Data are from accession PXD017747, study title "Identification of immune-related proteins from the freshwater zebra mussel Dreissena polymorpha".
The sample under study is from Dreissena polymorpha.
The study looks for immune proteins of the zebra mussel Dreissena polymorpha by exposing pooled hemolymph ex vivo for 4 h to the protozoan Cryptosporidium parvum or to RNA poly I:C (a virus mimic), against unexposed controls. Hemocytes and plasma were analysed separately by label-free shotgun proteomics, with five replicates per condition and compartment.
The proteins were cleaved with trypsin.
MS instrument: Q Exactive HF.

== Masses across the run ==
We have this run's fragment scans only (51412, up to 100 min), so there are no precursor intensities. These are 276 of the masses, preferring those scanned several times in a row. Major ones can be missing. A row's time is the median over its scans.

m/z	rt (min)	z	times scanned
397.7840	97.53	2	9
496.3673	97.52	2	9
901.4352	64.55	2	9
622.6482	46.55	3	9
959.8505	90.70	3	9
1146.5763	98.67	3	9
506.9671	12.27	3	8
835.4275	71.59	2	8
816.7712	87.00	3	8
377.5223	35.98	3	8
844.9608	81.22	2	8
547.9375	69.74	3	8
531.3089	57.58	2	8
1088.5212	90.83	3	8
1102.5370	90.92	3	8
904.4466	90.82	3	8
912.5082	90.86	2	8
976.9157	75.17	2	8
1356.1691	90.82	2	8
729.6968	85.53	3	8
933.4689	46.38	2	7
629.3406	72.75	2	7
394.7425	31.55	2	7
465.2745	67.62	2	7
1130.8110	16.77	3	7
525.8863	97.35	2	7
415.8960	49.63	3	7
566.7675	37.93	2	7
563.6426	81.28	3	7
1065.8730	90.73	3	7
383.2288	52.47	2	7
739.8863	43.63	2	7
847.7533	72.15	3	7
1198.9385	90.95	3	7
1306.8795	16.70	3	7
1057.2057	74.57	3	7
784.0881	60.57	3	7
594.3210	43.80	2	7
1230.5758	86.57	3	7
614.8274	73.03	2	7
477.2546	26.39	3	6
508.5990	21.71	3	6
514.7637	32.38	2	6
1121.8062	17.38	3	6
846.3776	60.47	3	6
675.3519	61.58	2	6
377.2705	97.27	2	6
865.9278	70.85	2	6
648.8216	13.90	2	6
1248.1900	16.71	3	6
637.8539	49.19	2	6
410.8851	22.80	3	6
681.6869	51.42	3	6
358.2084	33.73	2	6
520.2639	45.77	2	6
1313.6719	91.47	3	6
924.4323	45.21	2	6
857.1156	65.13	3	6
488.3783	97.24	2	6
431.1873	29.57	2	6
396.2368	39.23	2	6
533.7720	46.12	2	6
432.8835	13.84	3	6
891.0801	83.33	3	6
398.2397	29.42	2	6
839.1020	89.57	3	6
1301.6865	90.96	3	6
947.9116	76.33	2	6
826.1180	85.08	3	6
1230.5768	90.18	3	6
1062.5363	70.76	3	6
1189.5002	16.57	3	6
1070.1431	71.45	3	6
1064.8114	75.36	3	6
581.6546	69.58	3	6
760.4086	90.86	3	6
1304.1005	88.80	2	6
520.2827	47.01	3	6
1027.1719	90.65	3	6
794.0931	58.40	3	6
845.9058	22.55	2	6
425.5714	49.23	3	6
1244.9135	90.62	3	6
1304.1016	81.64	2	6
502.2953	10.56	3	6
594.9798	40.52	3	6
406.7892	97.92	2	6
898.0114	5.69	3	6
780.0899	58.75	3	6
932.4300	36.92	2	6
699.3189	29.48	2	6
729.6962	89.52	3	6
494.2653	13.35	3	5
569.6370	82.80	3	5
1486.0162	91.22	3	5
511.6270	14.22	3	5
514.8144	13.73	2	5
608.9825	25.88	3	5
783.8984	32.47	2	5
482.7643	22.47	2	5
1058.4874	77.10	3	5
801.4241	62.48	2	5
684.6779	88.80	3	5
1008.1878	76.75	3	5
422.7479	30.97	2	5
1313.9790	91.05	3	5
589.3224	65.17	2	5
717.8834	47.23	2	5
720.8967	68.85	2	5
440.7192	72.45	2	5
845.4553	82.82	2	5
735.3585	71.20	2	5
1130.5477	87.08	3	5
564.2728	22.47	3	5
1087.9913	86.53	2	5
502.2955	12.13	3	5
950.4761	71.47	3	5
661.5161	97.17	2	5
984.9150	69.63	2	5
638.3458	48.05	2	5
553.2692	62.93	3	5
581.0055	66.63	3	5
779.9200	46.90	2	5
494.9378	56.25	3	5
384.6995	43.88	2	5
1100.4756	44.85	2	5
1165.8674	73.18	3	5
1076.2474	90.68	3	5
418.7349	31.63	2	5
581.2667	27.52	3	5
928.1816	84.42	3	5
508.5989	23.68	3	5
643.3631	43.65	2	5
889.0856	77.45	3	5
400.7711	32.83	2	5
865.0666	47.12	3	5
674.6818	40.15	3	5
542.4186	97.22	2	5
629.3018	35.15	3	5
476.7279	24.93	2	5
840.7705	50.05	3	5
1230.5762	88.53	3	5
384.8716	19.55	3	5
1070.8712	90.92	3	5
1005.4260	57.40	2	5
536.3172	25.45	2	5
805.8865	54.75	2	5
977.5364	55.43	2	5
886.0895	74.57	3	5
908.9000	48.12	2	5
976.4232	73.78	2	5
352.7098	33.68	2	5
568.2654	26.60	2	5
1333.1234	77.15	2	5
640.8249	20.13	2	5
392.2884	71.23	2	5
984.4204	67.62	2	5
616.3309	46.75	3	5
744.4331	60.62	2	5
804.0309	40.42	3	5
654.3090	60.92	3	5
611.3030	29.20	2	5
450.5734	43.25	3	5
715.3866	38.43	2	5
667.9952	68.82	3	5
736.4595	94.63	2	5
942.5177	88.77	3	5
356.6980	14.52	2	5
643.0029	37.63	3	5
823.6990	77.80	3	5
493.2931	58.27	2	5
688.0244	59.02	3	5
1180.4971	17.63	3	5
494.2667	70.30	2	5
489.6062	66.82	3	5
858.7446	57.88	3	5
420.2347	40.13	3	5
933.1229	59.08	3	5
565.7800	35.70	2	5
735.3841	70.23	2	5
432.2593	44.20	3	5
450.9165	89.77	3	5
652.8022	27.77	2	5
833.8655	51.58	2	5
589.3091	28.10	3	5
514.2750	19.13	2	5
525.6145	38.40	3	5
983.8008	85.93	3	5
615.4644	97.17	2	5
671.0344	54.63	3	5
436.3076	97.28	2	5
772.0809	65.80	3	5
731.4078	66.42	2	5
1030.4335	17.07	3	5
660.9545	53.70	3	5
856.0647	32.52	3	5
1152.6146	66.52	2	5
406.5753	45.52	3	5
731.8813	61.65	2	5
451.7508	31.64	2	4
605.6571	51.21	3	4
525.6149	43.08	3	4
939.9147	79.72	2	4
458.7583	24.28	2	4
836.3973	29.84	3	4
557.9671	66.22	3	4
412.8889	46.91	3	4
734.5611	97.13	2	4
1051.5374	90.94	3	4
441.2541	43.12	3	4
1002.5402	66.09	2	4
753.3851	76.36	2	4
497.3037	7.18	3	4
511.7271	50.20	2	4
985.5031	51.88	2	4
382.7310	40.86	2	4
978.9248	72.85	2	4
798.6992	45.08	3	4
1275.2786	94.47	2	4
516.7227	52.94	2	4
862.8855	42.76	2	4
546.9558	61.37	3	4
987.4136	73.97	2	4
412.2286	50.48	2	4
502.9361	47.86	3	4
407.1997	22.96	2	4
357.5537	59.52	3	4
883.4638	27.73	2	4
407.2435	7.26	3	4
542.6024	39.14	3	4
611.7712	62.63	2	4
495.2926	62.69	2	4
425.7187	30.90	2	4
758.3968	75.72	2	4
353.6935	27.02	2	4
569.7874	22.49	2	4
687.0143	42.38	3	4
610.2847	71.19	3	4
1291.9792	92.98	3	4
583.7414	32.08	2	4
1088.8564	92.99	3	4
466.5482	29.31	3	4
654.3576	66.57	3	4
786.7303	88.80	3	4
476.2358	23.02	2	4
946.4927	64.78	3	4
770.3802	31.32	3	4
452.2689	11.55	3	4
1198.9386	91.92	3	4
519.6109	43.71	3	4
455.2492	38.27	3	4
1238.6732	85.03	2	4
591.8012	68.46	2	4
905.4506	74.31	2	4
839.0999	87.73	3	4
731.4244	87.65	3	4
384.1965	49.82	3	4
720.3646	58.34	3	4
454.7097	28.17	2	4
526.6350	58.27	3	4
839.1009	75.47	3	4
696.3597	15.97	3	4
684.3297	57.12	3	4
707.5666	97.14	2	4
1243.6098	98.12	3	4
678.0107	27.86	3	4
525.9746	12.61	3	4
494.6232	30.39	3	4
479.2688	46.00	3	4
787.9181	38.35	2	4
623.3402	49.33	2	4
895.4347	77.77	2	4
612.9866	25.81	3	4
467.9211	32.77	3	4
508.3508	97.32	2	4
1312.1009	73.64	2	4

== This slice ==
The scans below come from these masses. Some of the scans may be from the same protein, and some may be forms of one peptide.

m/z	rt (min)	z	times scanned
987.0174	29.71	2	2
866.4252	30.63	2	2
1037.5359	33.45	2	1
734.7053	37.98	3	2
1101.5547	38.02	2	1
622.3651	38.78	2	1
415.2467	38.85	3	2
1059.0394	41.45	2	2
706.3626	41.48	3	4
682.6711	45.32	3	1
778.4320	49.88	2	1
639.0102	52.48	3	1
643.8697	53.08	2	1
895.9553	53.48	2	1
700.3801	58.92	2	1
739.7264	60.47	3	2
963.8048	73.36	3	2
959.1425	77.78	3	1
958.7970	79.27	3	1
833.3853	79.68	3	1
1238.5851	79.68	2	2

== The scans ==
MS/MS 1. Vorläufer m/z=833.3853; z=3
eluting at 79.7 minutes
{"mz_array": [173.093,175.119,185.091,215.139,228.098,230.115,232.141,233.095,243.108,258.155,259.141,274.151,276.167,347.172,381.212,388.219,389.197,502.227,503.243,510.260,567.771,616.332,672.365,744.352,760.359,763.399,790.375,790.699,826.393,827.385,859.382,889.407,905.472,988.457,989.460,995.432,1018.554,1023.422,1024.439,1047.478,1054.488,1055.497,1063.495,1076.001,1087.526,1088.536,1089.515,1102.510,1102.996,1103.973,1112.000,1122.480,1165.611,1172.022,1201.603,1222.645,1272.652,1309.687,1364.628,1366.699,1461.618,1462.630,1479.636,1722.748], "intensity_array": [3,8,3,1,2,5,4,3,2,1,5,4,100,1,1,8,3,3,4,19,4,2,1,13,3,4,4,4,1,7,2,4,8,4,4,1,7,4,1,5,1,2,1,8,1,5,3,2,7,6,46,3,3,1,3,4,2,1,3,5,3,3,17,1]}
Fragment assignments: y1 175.12, a2 233.10, internal-QN 243.11, y2-H2O 258.16, y2-NH3 259.14, y4²⁺ 274.15, y2 276.17, y6²⁺ 389.20, internal-TERD 502.23, y8²⁺ 510.26, y9²⁺ 567.77, y6-NH3 760.36, y19³⁺ 790.38, precursor-H2O³⁺ 827.39, y7-NH3 889.41, b8 1023.42, b17²⁺ 1054.49, y17²⁺ 1055.50, b18-H2O²⁺ 1103.00, b18²⁺ 1112.00, b9 1122.48, b11 1364.63, b12-H2O 1461.62, b12-NH3 1462.63, b12 1479.64
Top hit: EMQNQLQEVLEDLETERDTR + a sodium ion in place of a proton (+21.982 Da) (site open)
Confidence in the match: fairly high
From: Myosin motor domain-containing protein (DPMN_026642, A0A9D4RDQ0)

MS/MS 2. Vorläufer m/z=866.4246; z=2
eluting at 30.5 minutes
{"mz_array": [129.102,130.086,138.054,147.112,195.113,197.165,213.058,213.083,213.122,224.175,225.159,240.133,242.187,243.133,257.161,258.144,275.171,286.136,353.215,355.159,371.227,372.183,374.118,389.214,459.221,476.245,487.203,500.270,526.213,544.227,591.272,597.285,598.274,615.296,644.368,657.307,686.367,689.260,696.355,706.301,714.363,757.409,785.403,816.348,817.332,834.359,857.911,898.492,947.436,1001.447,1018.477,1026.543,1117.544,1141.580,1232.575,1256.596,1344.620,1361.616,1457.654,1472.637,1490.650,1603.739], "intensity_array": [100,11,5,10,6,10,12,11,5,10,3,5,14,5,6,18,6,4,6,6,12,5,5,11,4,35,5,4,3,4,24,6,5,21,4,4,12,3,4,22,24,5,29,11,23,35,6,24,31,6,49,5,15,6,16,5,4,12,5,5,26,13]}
Fragment assignments: y1-H2O 129.10, y1-NH3 130.09, y1 147.11, b2-H2O 224.18, b2-NH3 225.16, b2 242.19, internal-LE 243.13, y2-H2O 257.16, y2-NH3 258.14, y2 275.17, b3-H2O 353.22, b3 371.23, y3-NH3 372.18, internal-EED 374.12, y3 389.21, y4-NH3 459.22, y4 476.25, internal-LEED 487.20, b4 500.27, y5 591.27, b5-H2O 597.29, b5-NH3 598.27, b5 615.30, a6 686.37, b6-H2O 696.36, y6 706.30, b6 714.36, a7 757.41, b7 785.40, y7-H2O 816.35, y7-NH3 817.33, y7 834.36, precursor-NH3²⁺ 857.91, b8 898.49, y8 947.44, y9-NH3 1001.45, y9 1018.48, b9 1026.54, y10 1117.54, b10 1141.58, y11 1232.58, b11 1256.60, y12 1361.62, y13-H2O 1472.64, y13 1490.65, y14 1603.74
Top hit: KLEEDVAIQDDSNQK
Confidence in the match: high
From: Myosin motor domain-containing protein (DPMN_026642, A0A9D4RDQ0)

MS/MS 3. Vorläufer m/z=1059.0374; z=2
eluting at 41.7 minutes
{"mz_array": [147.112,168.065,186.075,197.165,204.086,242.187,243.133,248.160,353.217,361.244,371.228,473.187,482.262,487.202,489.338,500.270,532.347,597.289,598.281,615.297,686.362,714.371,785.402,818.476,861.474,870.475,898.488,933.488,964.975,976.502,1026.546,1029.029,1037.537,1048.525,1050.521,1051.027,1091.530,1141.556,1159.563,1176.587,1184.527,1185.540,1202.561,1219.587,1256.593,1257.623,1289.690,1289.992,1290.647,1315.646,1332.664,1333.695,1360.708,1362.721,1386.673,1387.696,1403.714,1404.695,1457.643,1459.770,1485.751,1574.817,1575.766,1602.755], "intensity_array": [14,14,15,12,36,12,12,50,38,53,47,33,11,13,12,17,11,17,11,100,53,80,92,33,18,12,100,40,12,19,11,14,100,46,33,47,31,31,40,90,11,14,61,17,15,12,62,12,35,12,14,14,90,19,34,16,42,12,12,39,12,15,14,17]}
Compared with scan 2, this peptide measures about 385.23 Da heavier. The peaks in common include that scan's b4, b5, b6, b7, b8, b9, b11 and y1. Moved by the same mass: scan 2's y4 to 861.47 (y7 here), y5 to 976.50 (y8 here), y6 to 1091.53 (y9 here), y7 to 1219.59 (y10 here), y8 to 1332.66 (y11 here).
Fragment assignments: y1 147.11, b2 242.19, internal-LE 243.13, y2 248.16, b3-H2O 353.22, y3 361.24, b3 371.23, internal-EEDV 473.19, b4-H2O 482.26, internal-LEED 487.20, b4 500.27, y4 532.35, b5-H2O 597.29, b5 615.30, b6 714.37, b7 785.40, y7 861.47, b8 898.49, y8 976.50, b9 1026.55, precursor-NH3²⁺ 1050.52, precursor-NH3²⁺ 13C 1051.03, y9 1091.53, y10-NH3 1202.56, y10 1219.59, b11 1256.59, y11-NH3 1315.65, y11 1332.66, y12-NH3 1386.67, y12 1403.71, y13-NH3 1485.75
Top hit: KLEEDVAIQDDSNQK(carb)LTK
Confidence in the match: fairly high
From: Myosin motor domain-containing protein (DPMN_026642, A0A9D4RDQ0)

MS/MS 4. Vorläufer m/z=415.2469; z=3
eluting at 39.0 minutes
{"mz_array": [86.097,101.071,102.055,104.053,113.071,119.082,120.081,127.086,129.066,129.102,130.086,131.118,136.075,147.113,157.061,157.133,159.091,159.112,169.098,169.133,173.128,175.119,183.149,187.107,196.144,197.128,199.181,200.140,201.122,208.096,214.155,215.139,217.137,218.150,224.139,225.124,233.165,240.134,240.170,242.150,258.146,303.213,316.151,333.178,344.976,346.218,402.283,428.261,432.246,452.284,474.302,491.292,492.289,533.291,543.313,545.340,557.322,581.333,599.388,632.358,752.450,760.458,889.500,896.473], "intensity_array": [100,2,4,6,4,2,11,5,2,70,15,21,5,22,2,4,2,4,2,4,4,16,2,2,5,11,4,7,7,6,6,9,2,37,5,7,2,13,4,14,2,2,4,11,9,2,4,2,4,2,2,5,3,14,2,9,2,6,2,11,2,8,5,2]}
Fragment assignments: immonium L/I 86.10, immonium Q 101.07, immonium E 102.06, y1-H2O 129.10, y1-NH3 130.09, y1 147.11, y2-H2O 200.14, y2-NH3 201.12, a2 214.16, y2 218.15, b2-H2O 224.14, b2-NH3 225.12, b2 242.15, y5-H2O²⁺ 258.15, y3-NH3 316.15, y3 333.18, y4 432.25, y5 533.29, y10-NH3²⁺ 557.32, y6 632.36, y7 760.46, y8 889.50
Top hit: LQLEKVTVDAK
Confidence in the match: high
From: Myosin motor domain-containing protein (DPMN_026642, A0A9D4RDQ0)

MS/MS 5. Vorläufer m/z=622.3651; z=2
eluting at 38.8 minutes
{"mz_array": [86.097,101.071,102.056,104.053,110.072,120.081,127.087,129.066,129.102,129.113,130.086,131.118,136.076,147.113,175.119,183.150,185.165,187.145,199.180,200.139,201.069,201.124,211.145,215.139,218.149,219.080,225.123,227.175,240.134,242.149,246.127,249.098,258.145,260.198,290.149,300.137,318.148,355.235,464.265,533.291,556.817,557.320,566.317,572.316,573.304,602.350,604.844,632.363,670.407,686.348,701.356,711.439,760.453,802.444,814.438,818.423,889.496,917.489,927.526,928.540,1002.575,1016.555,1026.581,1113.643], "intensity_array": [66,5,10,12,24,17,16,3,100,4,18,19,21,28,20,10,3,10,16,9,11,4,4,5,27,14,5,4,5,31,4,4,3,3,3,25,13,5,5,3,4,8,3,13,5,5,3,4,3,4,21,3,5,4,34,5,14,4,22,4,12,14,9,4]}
Same neutral mass as scan 4, in a different charge state and at about the same time. The peaks in common include that scan's b2, y1, y2, y5, y6, y7 and y8.
Fragment assignments: immonium L/I 86.10, immonium Q 101.07, immonium E 102.06, y1-H2O 129.10, y1-NH3 130.09, y1 147.11, y2-H2O 200.14, y2-NH3 201.12, y2 218.15, b2-NH3 225.12, b2 242.15, y5-H2O²⁺ 258.15, b3 355.24, y5 533.29, y10-H2O²⁺ 556.82, y6 632.36, b6 711.44, y7 760.45, y8 889.50, y9 1002.58, b9 1026.58
Top hit: LQLEKVTVDAK
Confidence in the match: high
From: Myosin motor domain-containing protein (DPMN_026642, A0A9D4RDQ0)

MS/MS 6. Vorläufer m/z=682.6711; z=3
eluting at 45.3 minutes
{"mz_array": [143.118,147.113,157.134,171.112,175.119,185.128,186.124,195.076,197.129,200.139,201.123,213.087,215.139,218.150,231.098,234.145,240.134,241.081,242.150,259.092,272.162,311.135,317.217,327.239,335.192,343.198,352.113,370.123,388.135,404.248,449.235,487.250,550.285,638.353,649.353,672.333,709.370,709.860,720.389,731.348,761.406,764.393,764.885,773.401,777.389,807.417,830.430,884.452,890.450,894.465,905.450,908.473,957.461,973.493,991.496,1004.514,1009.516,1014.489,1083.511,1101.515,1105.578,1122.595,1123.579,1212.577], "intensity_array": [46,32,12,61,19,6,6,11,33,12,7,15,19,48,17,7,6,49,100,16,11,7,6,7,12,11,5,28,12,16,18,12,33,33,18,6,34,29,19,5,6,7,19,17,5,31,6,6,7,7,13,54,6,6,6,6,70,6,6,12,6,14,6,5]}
Fragment assignments: y1 147.11, y2-H2O 200.14, y2-NH3 201.12, y2 218.15, a2 231.10, b2-H2O 241.08, b2 259.09, y3 317.22, b3-H2O 370.12, b3 388.14, y4 404.25, y12-NH3²⁺ 672.33, y13²⁺ 709.37, y14-H2O²⁺ 764.39, y14-NH3²⁺ 764.89, y14²⁺ 773.40, y16²⁺ 894.47, b9 1014.49
Top hit: EEEIQGSLQRVDEESVAK
Confidence in the match: high
From: Myosin motor domain-containing protein (DPMN_026642, A0A9D4RDQ0)
Likely co-fragmented peptide: GLALTTSAVTNTSK, 2+, precursor 682.38. Ions: b2 171.11, y2 234.15, b3 242.15, y3 335.19, y4 449.24, y5 550.29, y6 649.35, y7 720.39, y8 807.42, y9 908.47, y10 1009.52, y11 1122.60

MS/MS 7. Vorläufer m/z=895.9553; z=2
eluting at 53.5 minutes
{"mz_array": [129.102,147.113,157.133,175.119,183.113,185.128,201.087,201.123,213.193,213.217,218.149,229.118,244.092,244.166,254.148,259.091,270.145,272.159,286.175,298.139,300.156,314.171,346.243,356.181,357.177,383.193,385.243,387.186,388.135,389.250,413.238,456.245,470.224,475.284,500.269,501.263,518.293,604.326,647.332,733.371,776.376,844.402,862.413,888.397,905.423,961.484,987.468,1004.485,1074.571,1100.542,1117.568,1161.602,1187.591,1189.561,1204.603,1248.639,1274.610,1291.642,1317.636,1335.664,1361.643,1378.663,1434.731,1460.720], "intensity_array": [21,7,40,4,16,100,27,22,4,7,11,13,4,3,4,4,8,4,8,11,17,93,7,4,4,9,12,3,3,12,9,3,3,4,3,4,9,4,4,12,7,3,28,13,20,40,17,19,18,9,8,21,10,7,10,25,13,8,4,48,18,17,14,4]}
Fragment assignments: y1-H2O 129.10, y1 147.11, a2 157.13, b2 185.13, internal-AE 201.09, y2-NH3 201.12, y2 218.15, internal-EV 229.12, internal-EE 259.09, a3 286.18, internal-AEV 300.16, b3 314.17, a4 385.24, internal-AEVS 387.19, internal-EEE 388.14, y3 389.25, b4 413.24, b5 500.27, y4-NH3 501.26, y4 518.29, y5 647.33, y6 776.38, y7-NH3 888.40, y7 905.42, y8-NH3 987.47, y8 1004.49, y9-NH3 1100.54, y9 1117.57, y10-NH3 1187.59, y10 1204.60, y11-NH3 1274.61, y11 1291.64, y12-NH3 1361.64, y12 1378.66, y13-NH3 1460.72
Top hit: LAEVSSSLVEEEEK(carb)AK
Confidence in the match: very low
From: Myosin motor domain-containing protein (DPMN_026642, A0A9D4RDQ0), if the peptide is right

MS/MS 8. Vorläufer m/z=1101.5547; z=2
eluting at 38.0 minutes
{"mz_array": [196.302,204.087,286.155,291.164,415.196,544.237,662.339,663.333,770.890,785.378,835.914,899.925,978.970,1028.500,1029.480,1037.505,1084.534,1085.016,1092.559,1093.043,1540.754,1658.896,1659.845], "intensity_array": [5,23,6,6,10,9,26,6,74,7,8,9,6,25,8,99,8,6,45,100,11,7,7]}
Fragment assignments: b2 286.16, b3 415.20, b4 544.24, y6 662.34, b13²⁺ 770.89, b6 785.38, b15²⁺ 899.93, b18²⁺ 1028.50, precursor-H2O²⁺ 1092.56, precursor-NH3²⁺ 1093.04, b13 1540.75, y15 1658.90
Top hit: REEEIQGSLQRVDEESVAK
Confidence in the match: fairly high
From: Myosin motor domain-containing protein (DPMN_026642, A0A9D4RDQ0)

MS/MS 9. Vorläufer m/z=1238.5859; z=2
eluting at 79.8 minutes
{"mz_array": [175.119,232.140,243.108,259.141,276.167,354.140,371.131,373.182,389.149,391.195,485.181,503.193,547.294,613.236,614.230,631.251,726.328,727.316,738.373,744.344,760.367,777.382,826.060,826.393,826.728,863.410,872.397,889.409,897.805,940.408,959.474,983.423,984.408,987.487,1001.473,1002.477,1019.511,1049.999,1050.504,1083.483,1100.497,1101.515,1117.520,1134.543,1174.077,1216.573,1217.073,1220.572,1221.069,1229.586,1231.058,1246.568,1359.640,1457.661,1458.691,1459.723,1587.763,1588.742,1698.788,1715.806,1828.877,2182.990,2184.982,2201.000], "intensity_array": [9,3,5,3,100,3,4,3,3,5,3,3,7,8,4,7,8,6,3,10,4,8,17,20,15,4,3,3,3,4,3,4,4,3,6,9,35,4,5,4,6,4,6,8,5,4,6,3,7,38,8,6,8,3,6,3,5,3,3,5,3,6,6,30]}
Against scan 1, the neutral mass is about 21.98 Da lighter. The peaks in common include that scan's y1 and y2. Moved by the same mass: that scan's b9 to 1100.50, b12 to 1457.66.
Fragment assignments: y1 175.12, internal-QN 243.11, y2-NH3 259.14, y2 276.17, y3-H2O 373.18, b3 389.15, y3 391.20, b4-H2O 485.18, b4 503.19, y4 547.29, b5-H2O 613.24, b5-NH3 614.23, b5 631.25, b6-H2O 726.33, b6-NH3 727.32, y12²⁺ 738.37, b6 744.34, y6-NH3 760.37, y6 777.38, b7 872.40, y7-NH3 889.41, b8-H2O 983.42, b8-NH3 984.41, y16²⁺ 987.49, y8-NH3 1002.48, y8 1019.51, b9-NH3 1083.48, b9 1100.50, y9-NH3 1117.52, y9 1134.54, y19²⁺ 1174.08, precursor-H2O²⁺ 1229.59, y10-NH3 1246.57, y11-NH3 1359.64, b12 1457.66, y12-NH3 1458.69, y13-NH3 1587.76, y14-NH3 1715.81, y15-NH3 1828.88, b18-H2O 2182.99, b18 2201.00
Top hit: EMQNQLQEVLEDLETERDTR
Confidence in the match: high
From: Myosin motor domain-containing protein (DPMN_026642, A0A9D4RDQ0)

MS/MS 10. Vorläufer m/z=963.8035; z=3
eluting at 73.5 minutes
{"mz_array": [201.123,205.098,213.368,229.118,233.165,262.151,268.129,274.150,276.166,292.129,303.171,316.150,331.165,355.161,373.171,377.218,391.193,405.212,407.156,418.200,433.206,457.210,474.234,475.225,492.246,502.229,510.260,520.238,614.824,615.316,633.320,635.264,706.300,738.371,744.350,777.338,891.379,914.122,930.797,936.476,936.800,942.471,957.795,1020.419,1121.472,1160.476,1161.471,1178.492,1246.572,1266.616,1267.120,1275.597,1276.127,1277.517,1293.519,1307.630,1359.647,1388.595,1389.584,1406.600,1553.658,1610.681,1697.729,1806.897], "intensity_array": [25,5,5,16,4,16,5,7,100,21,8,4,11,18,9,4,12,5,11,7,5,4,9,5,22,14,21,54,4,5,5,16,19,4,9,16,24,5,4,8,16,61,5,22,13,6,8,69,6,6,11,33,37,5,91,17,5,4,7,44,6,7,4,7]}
Relative to scan 9, the neutral mass is about 413.23 Da heavier. Shared peaks include that scan's y2, y3 and y12²⁺.
Fragment assignments: y4²⁺ 274.15, y2 276.17, y3 391.19, y8²⁺ 510.26, y12²⁺ 738.37, precursor-CH4SO³⁺ 942.47, precursor-H2O³⁺ 957.80, y20²⁺ 1246.57, b21²⁺ 1307.63, y11-NH3 1359.65, b15-CH4SO 1806.90
Top hit: QLREM(ox)QNQLQEVLEDLETERDTR
Confidence in the match: fairly high
From: Myosin motor domain-containing protein (DPMN_026642, A0A9D4RDQ0)

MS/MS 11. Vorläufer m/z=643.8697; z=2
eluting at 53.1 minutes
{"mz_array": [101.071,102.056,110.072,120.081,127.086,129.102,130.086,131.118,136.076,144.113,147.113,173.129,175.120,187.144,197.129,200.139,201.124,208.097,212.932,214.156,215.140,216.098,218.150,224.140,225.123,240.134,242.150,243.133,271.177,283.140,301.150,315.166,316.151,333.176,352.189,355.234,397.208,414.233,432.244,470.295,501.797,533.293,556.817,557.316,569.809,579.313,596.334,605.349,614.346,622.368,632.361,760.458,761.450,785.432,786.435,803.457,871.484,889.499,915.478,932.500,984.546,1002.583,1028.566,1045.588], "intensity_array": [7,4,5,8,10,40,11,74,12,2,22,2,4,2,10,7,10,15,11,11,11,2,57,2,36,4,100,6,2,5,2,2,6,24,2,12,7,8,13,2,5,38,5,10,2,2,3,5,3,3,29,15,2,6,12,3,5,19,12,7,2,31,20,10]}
Compared with scan 4, this peptide measures about 43.01 Da heavier. Recurring here: scan 4's b2, y1, y2, y3, y4, y5 and y6. Shifted by that mass: that scan's y7 to 803.46, y8 to 932.50.
Fragment assignments: immonium Q 101.07, immonium E 102.06, y1-H2O 129.10, y1-NH3 130.09, y1 147.11, y2-H2O 200.14, y2-NH3 201.12, a2 214.16, internal-LE-CO 215.14, y2 218.15, b2-H2O 224.14, b2-NH3 225.12, b2 242.15, internal-LE 243.13, internal-K(carb)V 271.18, internal-EK(carb)-H2O 283.14, internal-EK(carb) 301.15, y3-H2O 315.17, y3-NH3 316.15, y3 333.18, b3 355.23, y4-H2O 414.23, y4 432.24, y5 533.29, y6-H2O 614.35, y6 632.36, y7-NH3 786.44, y7 803.46, y8-NH3 915.48, y8 932.50, y9-NH3 1028.57, y9 1045.59
Top hit: LQLEK(carb)VTVDAK
Confidence in the match: fairly high
From: Myosin motor domain-containing protein (DPMN_026642, A0A9D4RDQ0)

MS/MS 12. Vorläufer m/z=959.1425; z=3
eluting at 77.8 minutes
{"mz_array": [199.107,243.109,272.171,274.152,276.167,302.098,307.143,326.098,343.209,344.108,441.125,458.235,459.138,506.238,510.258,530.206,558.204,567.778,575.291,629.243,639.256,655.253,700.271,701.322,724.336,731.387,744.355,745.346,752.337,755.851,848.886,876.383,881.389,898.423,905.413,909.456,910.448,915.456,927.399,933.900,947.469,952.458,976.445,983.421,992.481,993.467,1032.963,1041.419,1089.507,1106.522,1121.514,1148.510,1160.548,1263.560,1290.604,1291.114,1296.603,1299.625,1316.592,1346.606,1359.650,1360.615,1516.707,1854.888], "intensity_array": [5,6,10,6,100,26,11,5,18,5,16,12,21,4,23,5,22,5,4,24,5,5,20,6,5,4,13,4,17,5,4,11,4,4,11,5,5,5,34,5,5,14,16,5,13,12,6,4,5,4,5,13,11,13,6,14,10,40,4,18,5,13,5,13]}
Fragment assignments: y4²⁺ 274.15, y2 276.17, b8-NH3²⁺ 506.24, y8²⁺ 510.26, y9²⁺ 567.78, precursor-H2O³⁺ 952.46, y10 1263.56, b21-H2O²⁺ 1290.60, b21-NH3²⁺ 1291.11, b21²⁺ 1299.63, y11-NH3 1359.65, b15 1854.89
Top hit: QLREMQNQLQEVLEDLETERDTR selected as M+2
Confidence in the match: low
From: Myosin motor domain-containing protein (DPMN_026642, A0A9D4RDQ0), if the peptide is right

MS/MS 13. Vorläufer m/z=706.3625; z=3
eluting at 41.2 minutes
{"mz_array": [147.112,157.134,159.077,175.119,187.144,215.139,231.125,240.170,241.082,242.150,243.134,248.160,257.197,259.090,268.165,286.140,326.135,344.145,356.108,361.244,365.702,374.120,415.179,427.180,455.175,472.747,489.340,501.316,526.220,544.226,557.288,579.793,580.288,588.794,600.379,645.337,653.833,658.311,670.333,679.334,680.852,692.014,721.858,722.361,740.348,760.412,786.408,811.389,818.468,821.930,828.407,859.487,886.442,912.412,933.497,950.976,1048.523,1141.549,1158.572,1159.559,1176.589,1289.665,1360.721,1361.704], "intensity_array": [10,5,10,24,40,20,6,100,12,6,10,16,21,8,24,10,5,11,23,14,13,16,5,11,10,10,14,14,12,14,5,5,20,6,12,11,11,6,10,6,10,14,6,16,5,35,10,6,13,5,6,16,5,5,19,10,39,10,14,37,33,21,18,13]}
The same neutral mass as scan 3, in a different charge state and at about the same time. A modification may sit on another residue here, which would move the fragments between the two sites. Shared peaks include that scan's y1, y2 and y3.
Fragment assignments: y1 147.11, y2 248.16, a2 257.20, b2-NH3 268.17, internal-DVA 286.14, internal-EDV-H2O 326.14, internal-EDV 344.15, internal-EED-H2O 356.11, y3 361.24, internal-EED 374.12, internal-EDVA 415.18, y4 489.34, y10-H2O²⁺ 579.79, y10²⁺ 588.79, y11²⁺ 645.34, y12²⁺ 680.85, b6-NH3 740.35, b7-NH3 811.39, y7 818.47, b7 828.41, y8 933.50, y9 1048.52, y10-H2O 1158.57, y10-NH3 1159.56, y10 1176.59, y11 1289.67
Top hit: K(carb)LEEDVAIQDDSNQKLTK
Confidence in the match: medium
Competing matches: (carb)-KLEEDVAIQDDSNQKLTK (very low)
From: Myosin motor domain-containing protein (DPMN_026642, A0A9D4RDQ0)

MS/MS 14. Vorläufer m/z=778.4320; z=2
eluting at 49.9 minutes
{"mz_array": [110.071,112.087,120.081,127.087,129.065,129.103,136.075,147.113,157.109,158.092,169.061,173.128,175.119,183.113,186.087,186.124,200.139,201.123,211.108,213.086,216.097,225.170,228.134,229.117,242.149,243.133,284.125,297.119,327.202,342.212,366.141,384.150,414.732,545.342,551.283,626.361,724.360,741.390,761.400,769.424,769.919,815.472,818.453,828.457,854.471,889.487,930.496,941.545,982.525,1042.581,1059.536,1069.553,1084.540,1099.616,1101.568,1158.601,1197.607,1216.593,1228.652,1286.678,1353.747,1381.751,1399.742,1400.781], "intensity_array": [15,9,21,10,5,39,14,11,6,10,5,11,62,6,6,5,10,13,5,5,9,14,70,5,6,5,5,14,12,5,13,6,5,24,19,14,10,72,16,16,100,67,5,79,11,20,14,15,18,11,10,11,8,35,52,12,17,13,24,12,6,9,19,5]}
Fragment assignments: immonium R-NH3 112.09, y1-H2O 157.11, y1-NH3 158.09, y1 175.12, internal-VE-CO 201.12, internal-VE-H2O 211.11, internal-QS 216.10, internal-VE 229.12, internal-LQ 242.15, y3-NH3 342.21, b5 626.36, b6-NH3 724.36, b6 741.39, precursor-H2O²⁺ 769.42, precursor-NH3²⁺ 769.92, y7 815.47, b7 854.47, y8 930.50, b8 982.53, y9 1059.54, b9 1069.55, y10 1158.60, b10 1197.61, y11 1286.68, a12 1353.75, b12 1381.75, y12 1399.74
Top hit: RLQVEDLQSQLAR
Confidence in the match: high
From: Myosin motor domain-containing protein (DPMN_026642, A0A9D4RDQ0)
Likely co-fragmented peptide: LNVEGTLPADLKER, 2+, precursor 777.93. Ions: b2 228.13, b3 327.20, y4 545.34, y7 828.46, y9 1042.58, y11 1228.65

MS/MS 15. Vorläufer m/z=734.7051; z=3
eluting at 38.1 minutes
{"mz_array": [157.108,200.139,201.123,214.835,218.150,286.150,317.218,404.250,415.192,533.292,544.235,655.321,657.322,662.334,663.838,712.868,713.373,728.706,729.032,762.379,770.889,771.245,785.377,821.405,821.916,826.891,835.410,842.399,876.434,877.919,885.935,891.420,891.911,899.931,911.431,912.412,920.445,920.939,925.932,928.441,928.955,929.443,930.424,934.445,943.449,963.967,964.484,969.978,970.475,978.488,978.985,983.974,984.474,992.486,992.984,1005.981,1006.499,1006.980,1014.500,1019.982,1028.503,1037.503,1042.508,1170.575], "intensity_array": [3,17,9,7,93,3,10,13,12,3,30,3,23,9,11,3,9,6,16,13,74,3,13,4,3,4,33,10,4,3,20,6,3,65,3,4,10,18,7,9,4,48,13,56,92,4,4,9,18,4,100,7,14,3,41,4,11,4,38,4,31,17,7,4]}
The same neutral mass as scan 8, in a different charge state and at about the same time. Recurring here: that scan's b2, b3, b4, b6, b13²⁺, b15²⁺, b18²⁺ and y6.
Fragment assignments: y2-H2O 200.14, y2-NH3 201.12, y2 218.15, b2 286.15, y3 317.22, y4 404.25, b3 415.19, y5 533.29, b4 544.24, b11-NH3²⁺ 655.32, b5 657.32, y6 662.33, b11²⁺ 663.84, b12²⁺ 713.37, precursor-H2O³⁺ 728.71, precursor-NH3³⁺ 729.03, b13-NH3²⁺ 762.38, b13²⁺ 770.89, b6 785.38, b14-NH3²⁺ 826.89, b14²⁺ 835.41, b7 842.40, y8 876.43, b15-NH3²⁺ 891.42, b15²⁺ 899.93, b8-NH3 912.41, b16-H2O²⁺ 934.45, b16²⁺ 943.45, b17-H2O²⁺ 983.97, b17-NH3²⁺ 984.47, b17²⁺ 992.98, y18-H2O²⁺ 1014.50, b18-NH3²⁺ 1019.98, b18²⁺ 1028.50, b9 1042.51, b10 1170.58
Top hit: REEEIQGSLQRVDEESVAK
Confidence in the match: high
From: Myosin motor domain-containing protein (DPMN_026642, A0A9D4RDQ0)

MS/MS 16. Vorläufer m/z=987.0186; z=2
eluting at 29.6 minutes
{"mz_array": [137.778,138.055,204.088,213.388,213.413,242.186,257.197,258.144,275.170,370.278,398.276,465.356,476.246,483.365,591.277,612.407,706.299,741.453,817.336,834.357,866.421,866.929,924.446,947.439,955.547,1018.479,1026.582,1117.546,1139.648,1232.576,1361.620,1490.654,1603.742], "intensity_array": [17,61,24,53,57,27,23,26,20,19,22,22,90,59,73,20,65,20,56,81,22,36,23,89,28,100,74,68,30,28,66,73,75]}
Compared with scan 2, the neutral mass is about 241.19 Da heavier. Shared peaks include scan 2's y7, y8, y9, y10, y11, y12, y13 and y14. Moved by the same mass: that scan's b2 to 483.37 (b4 here), b3 to 612.41 (b5 here), b4 to 741.45 (b6 here), b6 to 955.55 (b8 here), b7 to 1026.58 (b9 here).
Fragment assignments: b2 242.19, internal-KK 257.20, y2-NH3 258.14, y2 275.17, b3 370.28, b4-H2O 465.36, y4 476.25, b4 483.37, y5 591.28, b5 612.41, y6 706.30, b6 741.45, y7-NH3 817.34, y7 834.36, y15²⁺ 866.42, y15²⁺ 13C 866.93, y8 947.44, b8 955.55, y9 1018.48, b9 1026.58, y10 1117.55, y11 1232.58, y12 1361.62, y13 1490.65, y14 1603.74
Top hit: IKKLEEDVAIQDDSNQK
Confidence in the match: fairly high
From: Myosin motor domain-containing protein (DPMN_026642, A0A9D4RDQ0)

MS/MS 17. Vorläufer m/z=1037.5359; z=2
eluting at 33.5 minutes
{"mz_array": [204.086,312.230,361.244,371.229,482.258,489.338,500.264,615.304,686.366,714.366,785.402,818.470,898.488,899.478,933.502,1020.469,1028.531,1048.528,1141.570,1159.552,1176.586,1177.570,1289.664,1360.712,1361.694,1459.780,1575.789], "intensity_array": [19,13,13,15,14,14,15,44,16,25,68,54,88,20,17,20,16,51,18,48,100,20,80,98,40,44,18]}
Against scan 3, this peptide measures about 43.00 Da lighter. Recurring here: that scan's b3, b4, b5, b6, b7, b8 and y3. Shifted by that mass: scan 3's y4 to 489.34, y7 to 818.47, y8 to 933.50, y9 to 1048.53, y10 to 1176.59.
Fragment assignments: y3 361.24, b3 371.23, b4-H2O 482.26, y4 489.34, b4 500.26, b5 615.30, b6 714.37, b7 785.40, y7 818.47, b8 898.49, y8 933.50, precursor-H2O²⁺ 1028.53, y9 1048.53, b10 1141.57, y10-NH3 1159.55, y10 1176.59, y11 1289.66, y12 1360.71, y13 1459.78
Top hit: KLEEDVAIQDDSNQKLTK
Confidence in the match: high
From: Myosin motor domain-containing protein (DPMN_026642, A0A9D4RDQ0)

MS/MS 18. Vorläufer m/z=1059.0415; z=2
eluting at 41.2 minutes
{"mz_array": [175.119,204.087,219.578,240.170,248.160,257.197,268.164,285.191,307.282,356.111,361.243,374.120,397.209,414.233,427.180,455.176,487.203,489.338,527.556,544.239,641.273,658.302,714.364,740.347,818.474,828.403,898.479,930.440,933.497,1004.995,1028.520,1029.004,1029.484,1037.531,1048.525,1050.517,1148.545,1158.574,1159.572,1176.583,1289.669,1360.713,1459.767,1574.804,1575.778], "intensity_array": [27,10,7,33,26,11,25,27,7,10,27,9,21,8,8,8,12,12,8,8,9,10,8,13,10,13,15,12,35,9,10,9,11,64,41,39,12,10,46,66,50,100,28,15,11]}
Relative to scan 17, this peptide measures about 43.01 Da heavier. The peaks in common include that scan's y4, y7, y8, y9, y10, y11, y12 and y13. Shifted by that mass: that scan's b3 to 414.23, b5 to 658.30, b7 to 828.40.
Fragment assignments: y2 248.16, a2 257.20, b2-NH3 268.16, b2 285.19, y3 361.24, internal-EED 374.12, b3-NH3 397.21, b3 414.23, internal-LEED 487.20, y4 489.34, b5-NH3 641.27, b5 658.30, b6-NH3 740.35, y7 818.47, b7 828.40, y8 933.50, y9 1048.53, precursor-NH3²⁺ 1050.52, y10-H2O 1158.57, y10 1176.58, y11 1289.67, y12 1360.71, y13 1459.77, y14 1574.80
Top hit: K(carb)LEEDVAIQDDSNQKLTK
Confidence in the match: medium
Competing matches: (carb)-KLEEDVAIQDDSNQKLTK (very low)
From: Myosin motor domain-containing protein (DPMN_026642, A0A9D4RDQ0)

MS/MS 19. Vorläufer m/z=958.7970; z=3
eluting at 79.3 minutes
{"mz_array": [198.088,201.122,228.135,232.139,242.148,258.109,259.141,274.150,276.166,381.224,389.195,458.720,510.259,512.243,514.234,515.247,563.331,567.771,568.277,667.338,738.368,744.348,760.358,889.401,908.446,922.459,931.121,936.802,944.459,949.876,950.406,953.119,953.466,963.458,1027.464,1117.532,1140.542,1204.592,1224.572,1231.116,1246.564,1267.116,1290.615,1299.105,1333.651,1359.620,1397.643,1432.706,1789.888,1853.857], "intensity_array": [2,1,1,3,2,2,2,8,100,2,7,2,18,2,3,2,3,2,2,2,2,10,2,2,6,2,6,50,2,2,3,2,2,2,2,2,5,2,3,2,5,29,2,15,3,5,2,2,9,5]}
Fragment assignments: b2 242.15, internal-QE 258.11, y2-NH3 259.14, y4²⁺ 274.15, y2 276.17, b3-NH3 381.22, y6²⁺ 389.20, y8²⁺ 510.26, b8²⁺ 515.25, y9²⁺ 567.77, y9²⁺ 13C 568.28, y12²⁺ 738.37, y6-NH3 760.36, y7-NH3 889.40, precursor-NH3³⁺ 953.12, y10-NH3 1246.56, y11-NH3 1359.62
Top hit: QLREMQN(deam)QLQEVLEDLETERDTR
Confidence in the match: very low
Competing matches: QLREMQ(deam)NQLQEVLEDLETERDTR (very low); QLREMQNQ(deam)LQEVLEDLETERDTR (very low); QLREMQNQLQ(deam)EVLEDLETERDTR (very low)
From: Myosin motor domain-containing protein (DPMN_026642, A0A9D4RDQ0), if the peptide is right

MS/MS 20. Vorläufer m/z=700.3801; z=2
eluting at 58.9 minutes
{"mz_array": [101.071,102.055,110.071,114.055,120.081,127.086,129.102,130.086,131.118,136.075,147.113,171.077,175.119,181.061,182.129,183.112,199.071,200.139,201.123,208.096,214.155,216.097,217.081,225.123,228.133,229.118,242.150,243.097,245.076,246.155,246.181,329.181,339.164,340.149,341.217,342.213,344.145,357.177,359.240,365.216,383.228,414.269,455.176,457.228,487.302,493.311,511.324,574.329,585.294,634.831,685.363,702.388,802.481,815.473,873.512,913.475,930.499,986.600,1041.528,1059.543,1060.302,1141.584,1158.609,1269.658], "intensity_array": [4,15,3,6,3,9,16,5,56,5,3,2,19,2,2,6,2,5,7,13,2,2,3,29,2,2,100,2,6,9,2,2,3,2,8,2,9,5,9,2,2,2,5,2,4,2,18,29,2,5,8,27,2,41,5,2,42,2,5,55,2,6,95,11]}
Against scan 14, the neutral mass is about 156.10 Da lighter. Recurring here: that scan's y1, y7, y8, y9 and y10.
Fragment assignments: immonium Q 101.07, immonium E 102.06, y1 175.12, internal-QV-CO 200.14, internal-VE-CO 201.12, a2 214.16, internal-QS 216.10, internal-ED-CO 217.08, b2-NH3 225.12, internal-QV 228.13, internal-VE 229.12, b2 242.15, internal-ED 245.08, y2 246.16, internal-LQS 329.18, internal-QVE-H2O 339.16, b3 341.22, y3-NH3 342.21, internal-VED 344.15, internal-QVE 357.18, y3 359.24, internal-VEDL 457.23, y4 487.30, y5 574.33, y11-H2O²⁺ 634.83, y6-NH3 685.36, y6 702.39, y7 815.47, y8 930.50, b9 1041.53, y9 1059.54, y10-NH3 1141.58, y10 1158.61
Top hit: LQVEDLQSQLAR
Confidence in the match: high
From: Myosin motor domain-containing protein (DPMN_026642, A0A9D4RDQ0)

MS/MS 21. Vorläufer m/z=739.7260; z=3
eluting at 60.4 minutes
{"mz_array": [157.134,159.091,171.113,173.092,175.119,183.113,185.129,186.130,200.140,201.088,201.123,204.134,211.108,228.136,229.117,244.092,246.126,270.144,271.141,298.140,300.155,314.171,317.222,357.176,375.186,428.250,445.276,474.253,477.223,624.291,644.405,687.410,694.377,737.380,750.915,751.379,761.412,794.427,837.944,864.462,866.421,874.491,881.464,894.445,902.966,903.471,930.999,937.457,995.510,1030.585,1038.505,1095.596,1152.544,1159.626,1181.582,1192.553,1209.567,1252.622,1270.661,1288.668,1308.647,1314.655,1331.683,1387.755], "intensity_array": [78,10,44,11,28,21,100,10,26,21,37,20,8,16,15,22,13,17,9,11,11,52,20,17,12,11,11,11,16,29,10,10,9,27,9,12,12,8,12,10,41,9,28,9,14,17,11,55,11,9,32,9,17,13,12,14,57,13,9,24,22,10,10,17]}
Fragment assignments: a2 200.14, y2 204.13, b2 228.14, internal-AEV 300.16, y3 317.22, b3 357.18, internal-SSSL 375.19, y4-NH3 428.25, y4 445.28, y6 644.41, y12²⁺ 694.38, y13²⁺ 750.92, y14²⁺ 794.43, y15²⁺ 837.94, y16²⁺ 881.46, y17²⁺ 931.00, y18²⁺ 995.51, y9 1030.59, y10 1159.63, y11-H2O 1270.66, y11 1288.67, y12 1387.76
Top hit: (carb)-LAEVSSSLVEEEEKAKQLGK
Confidence in the match: low
From: Myosin motor domain-containing protein (DPMN_026642, A0A9D4RDQ0), if the peptide is right

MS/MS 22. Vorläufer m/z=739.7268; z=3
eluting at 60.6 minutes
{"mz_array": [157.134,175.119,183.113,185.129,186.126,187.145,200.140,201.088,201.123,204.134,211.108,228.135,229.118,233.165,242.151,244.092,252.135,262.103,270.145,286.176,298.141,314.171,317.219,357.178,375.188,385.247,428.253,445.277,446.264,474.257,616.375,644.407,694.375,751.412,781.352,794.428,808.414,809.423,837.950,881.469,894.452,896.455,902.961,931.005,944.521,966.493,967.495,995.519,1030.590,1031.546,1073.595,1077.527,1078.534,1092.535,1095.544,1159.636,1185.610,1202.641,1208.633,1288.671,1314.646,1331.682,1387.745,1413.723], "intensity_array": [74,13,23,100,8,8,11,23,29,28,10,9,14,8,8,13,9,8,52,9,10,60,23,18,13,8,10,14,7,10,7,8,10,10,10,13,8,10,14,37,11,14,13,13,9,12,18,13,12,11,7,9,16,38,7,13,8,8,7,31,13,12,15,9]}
Fragment assignments: -
Top hit: unassigned

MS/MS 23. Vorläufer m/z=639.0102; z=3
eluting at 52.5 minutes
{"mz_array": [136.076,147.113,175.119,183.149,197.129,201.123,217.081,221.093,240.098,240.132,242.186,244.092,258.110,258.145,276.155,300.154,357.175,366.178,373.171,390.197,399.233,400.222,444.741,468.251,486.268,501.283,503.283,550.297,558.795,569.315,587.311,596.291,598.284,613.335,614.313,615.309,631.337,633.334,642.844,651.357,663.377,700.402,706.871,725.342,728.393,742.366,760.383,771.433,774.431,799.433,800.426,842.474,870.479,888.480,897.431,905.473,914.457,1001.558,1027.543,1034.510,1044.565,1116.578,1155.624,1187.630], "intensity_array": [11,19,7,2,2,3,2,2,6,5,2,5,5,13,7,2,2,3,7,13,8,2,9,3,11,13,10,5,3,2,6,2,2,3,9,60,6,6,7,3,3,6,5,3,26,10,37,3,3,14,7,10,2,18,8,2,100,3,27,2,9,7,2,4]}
Fragment assignments: y1 147.11, internal-ES 217.08, internal-EQ-H2O 240.10, internal-LK 242.19, internal-NE 244.09, internal-EQ 258.11, y2-H2O 258.15, y2 276.16, internal-IAD 300.15, internal-LNE 357.18, y3-NH3 373.17, y3 390.20, b3 399.23, b7²⁺ 400.22, y7²⁺ 444.74, b4-H2O 468.25, b4 486.27, y8²⁺ 501.28, y4 503.28, y9²⁺ 558.80, b10-H2O²⁺ 569.32, a5 587.31, b5-NH3 598.28, y5-H2O 613.34, y5-NH3 614.31, b5 615.31, y5 631.34, precursor-NH3³⁺ 633.33, b11²⁺ 642.84, a6 700.40, b12²⁺ 706.87, b6 728.39, y6-H2O 742.37, y6 760.38, a7 771.43, b7 799.43, y7-H2O 870.48, y7 888.48, b8-NH3 897.43, b8 914.46, y8 1001.56, b9 1027.54, y9 1116.58, b10 1155.62, y10 1187.63
Top hit: RLESEIADLKEQLNEK
Confidence in the match: high
From: Myosin motor domain-containing protein (DPMN_026642, A0A9D4RDQ0)
Likely co-fragmented peptide: LHDIAIQSEMSSSPVAVK, 3+, precursor 638.00. Ions: b3 366.18, b5 550.30, b6 663.38, y8 774.43, y9 905.47, y10 1034.51

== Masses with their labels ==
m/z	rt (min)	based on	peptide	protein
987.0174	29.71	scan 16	IKKLEEDVAIQDDSNQK	Myosin motor domain-containing protein (A0A9D4RDQ0)
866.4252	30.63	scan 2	KLEEDVAIQDDSNQK	Myosin motor domain-containing protein (A0A9D4RDQ0)
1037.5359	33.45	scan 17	KLEEDVAIQDDSNQKLTK	Myosin motor domain-containing protein (A0A9D4RDQ0)
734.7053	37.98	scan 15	REEEIQGSLQRVDEESVAK	Myosin motor domain-containing protein (A0A9D4RDQ0)
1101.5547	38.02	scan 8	REEEIQGSLQRVDEESVAK	Myosin motor domain-containing protein (A0A9D4RDQ0)
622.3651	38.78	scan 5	LQLEKVTVDAK	Myosin motor domain-containing protein (A0A9D4RDQ0)
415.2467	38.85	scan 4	LQLEKVTVDAK	Myosin motor domain-containing protein (A0A9D4RDQ0)
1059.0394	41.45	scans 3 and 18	KLEEDVAIQDDSNQK(carb)LTK	Myosin motor domain-containing protein (A0A9D4RDQ0)
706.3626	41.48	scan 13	K(carb)LEEDVAIQDDSNQKLTK (site uncertain)	Myosin motor domain-containing protein (A0A9D4RDQ0)
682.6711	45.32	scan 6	EEEIQGSLQRVDEESVAK	Myosin motor domain-containing protein (A0A9D4RDQ0)
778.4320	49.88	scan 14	RLQVEDLQSQLAR	Myosin motor domain-containing protein (A0A9D4RDQ0)
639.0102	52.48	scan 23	RLESEIADLKEQLNEK	Myosin motor domain-containing protein (A0A9D4RDQ0)
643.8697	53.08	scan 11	LQLEK(carb)VTVDAK	Myosin motor domain-containing protein (A0A9D4RDQ0)
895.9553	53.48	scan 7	LAEVSSSLVEEEEK(carb)AK (only a guess)	Myosin motor domain-containing protein (A0A9D4RDQ0), if the peptide is right
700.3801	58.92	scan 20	LQVEDLQSQLAR	Myosin motor domain-containing protein (A0A9D4RDQ0)
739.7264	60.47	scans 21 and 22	(carb)-LAEVSSSLVEEEEKAKQLGK (only a guess)	Myosin motor domain-containing protein (A0A9D4RDQ0), if the peptide is right
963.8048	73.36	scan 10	QLREM(ox)QNQLQEVLEDLETERDTR	Myosin motor domain-containing protein (A0A9D4RDQ0)
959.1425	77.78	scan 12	QLREMQNQLQEVLEDLETERDTR selected as M+2 (uncertain)	Myosin motor domain-containing protein (A0A9D4RDQ0), if the peptide is right
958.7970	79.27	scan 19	QLREMQN(deam)QLQEVLEDLETERDTR (only a guess)	Myosin motor domain-containing protein (A0A9D4RDQ0), if the peptide is right
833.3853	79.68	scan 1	EMQNQLQEVLEDLETERDTR with a sodium ion in place of a proton (+21.982 Da); the site is not settled	Myosin motor domain-containing protein (A0A9D4RDQ0)
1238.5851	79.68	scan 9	EMQNQLQEVLEDLETERDTR	Myosin motor domain-containing protein (A0A9D4RDQ0)

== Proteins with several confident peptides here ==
- Scans 1, 2, 3, 4, 5, 6, 8, 9, 10, 11, 13, 14, 15, 16, 17, 18, 20 and 23: 11 peptides of Myosin motor domain-containing protein (DPMN_026642, A0A9D4RDQ0). These scans cover residues 862-892, 952-999 and 1005-1027 of its 1856 residues. Scans 7, 12, 19 and 21 may belong here too.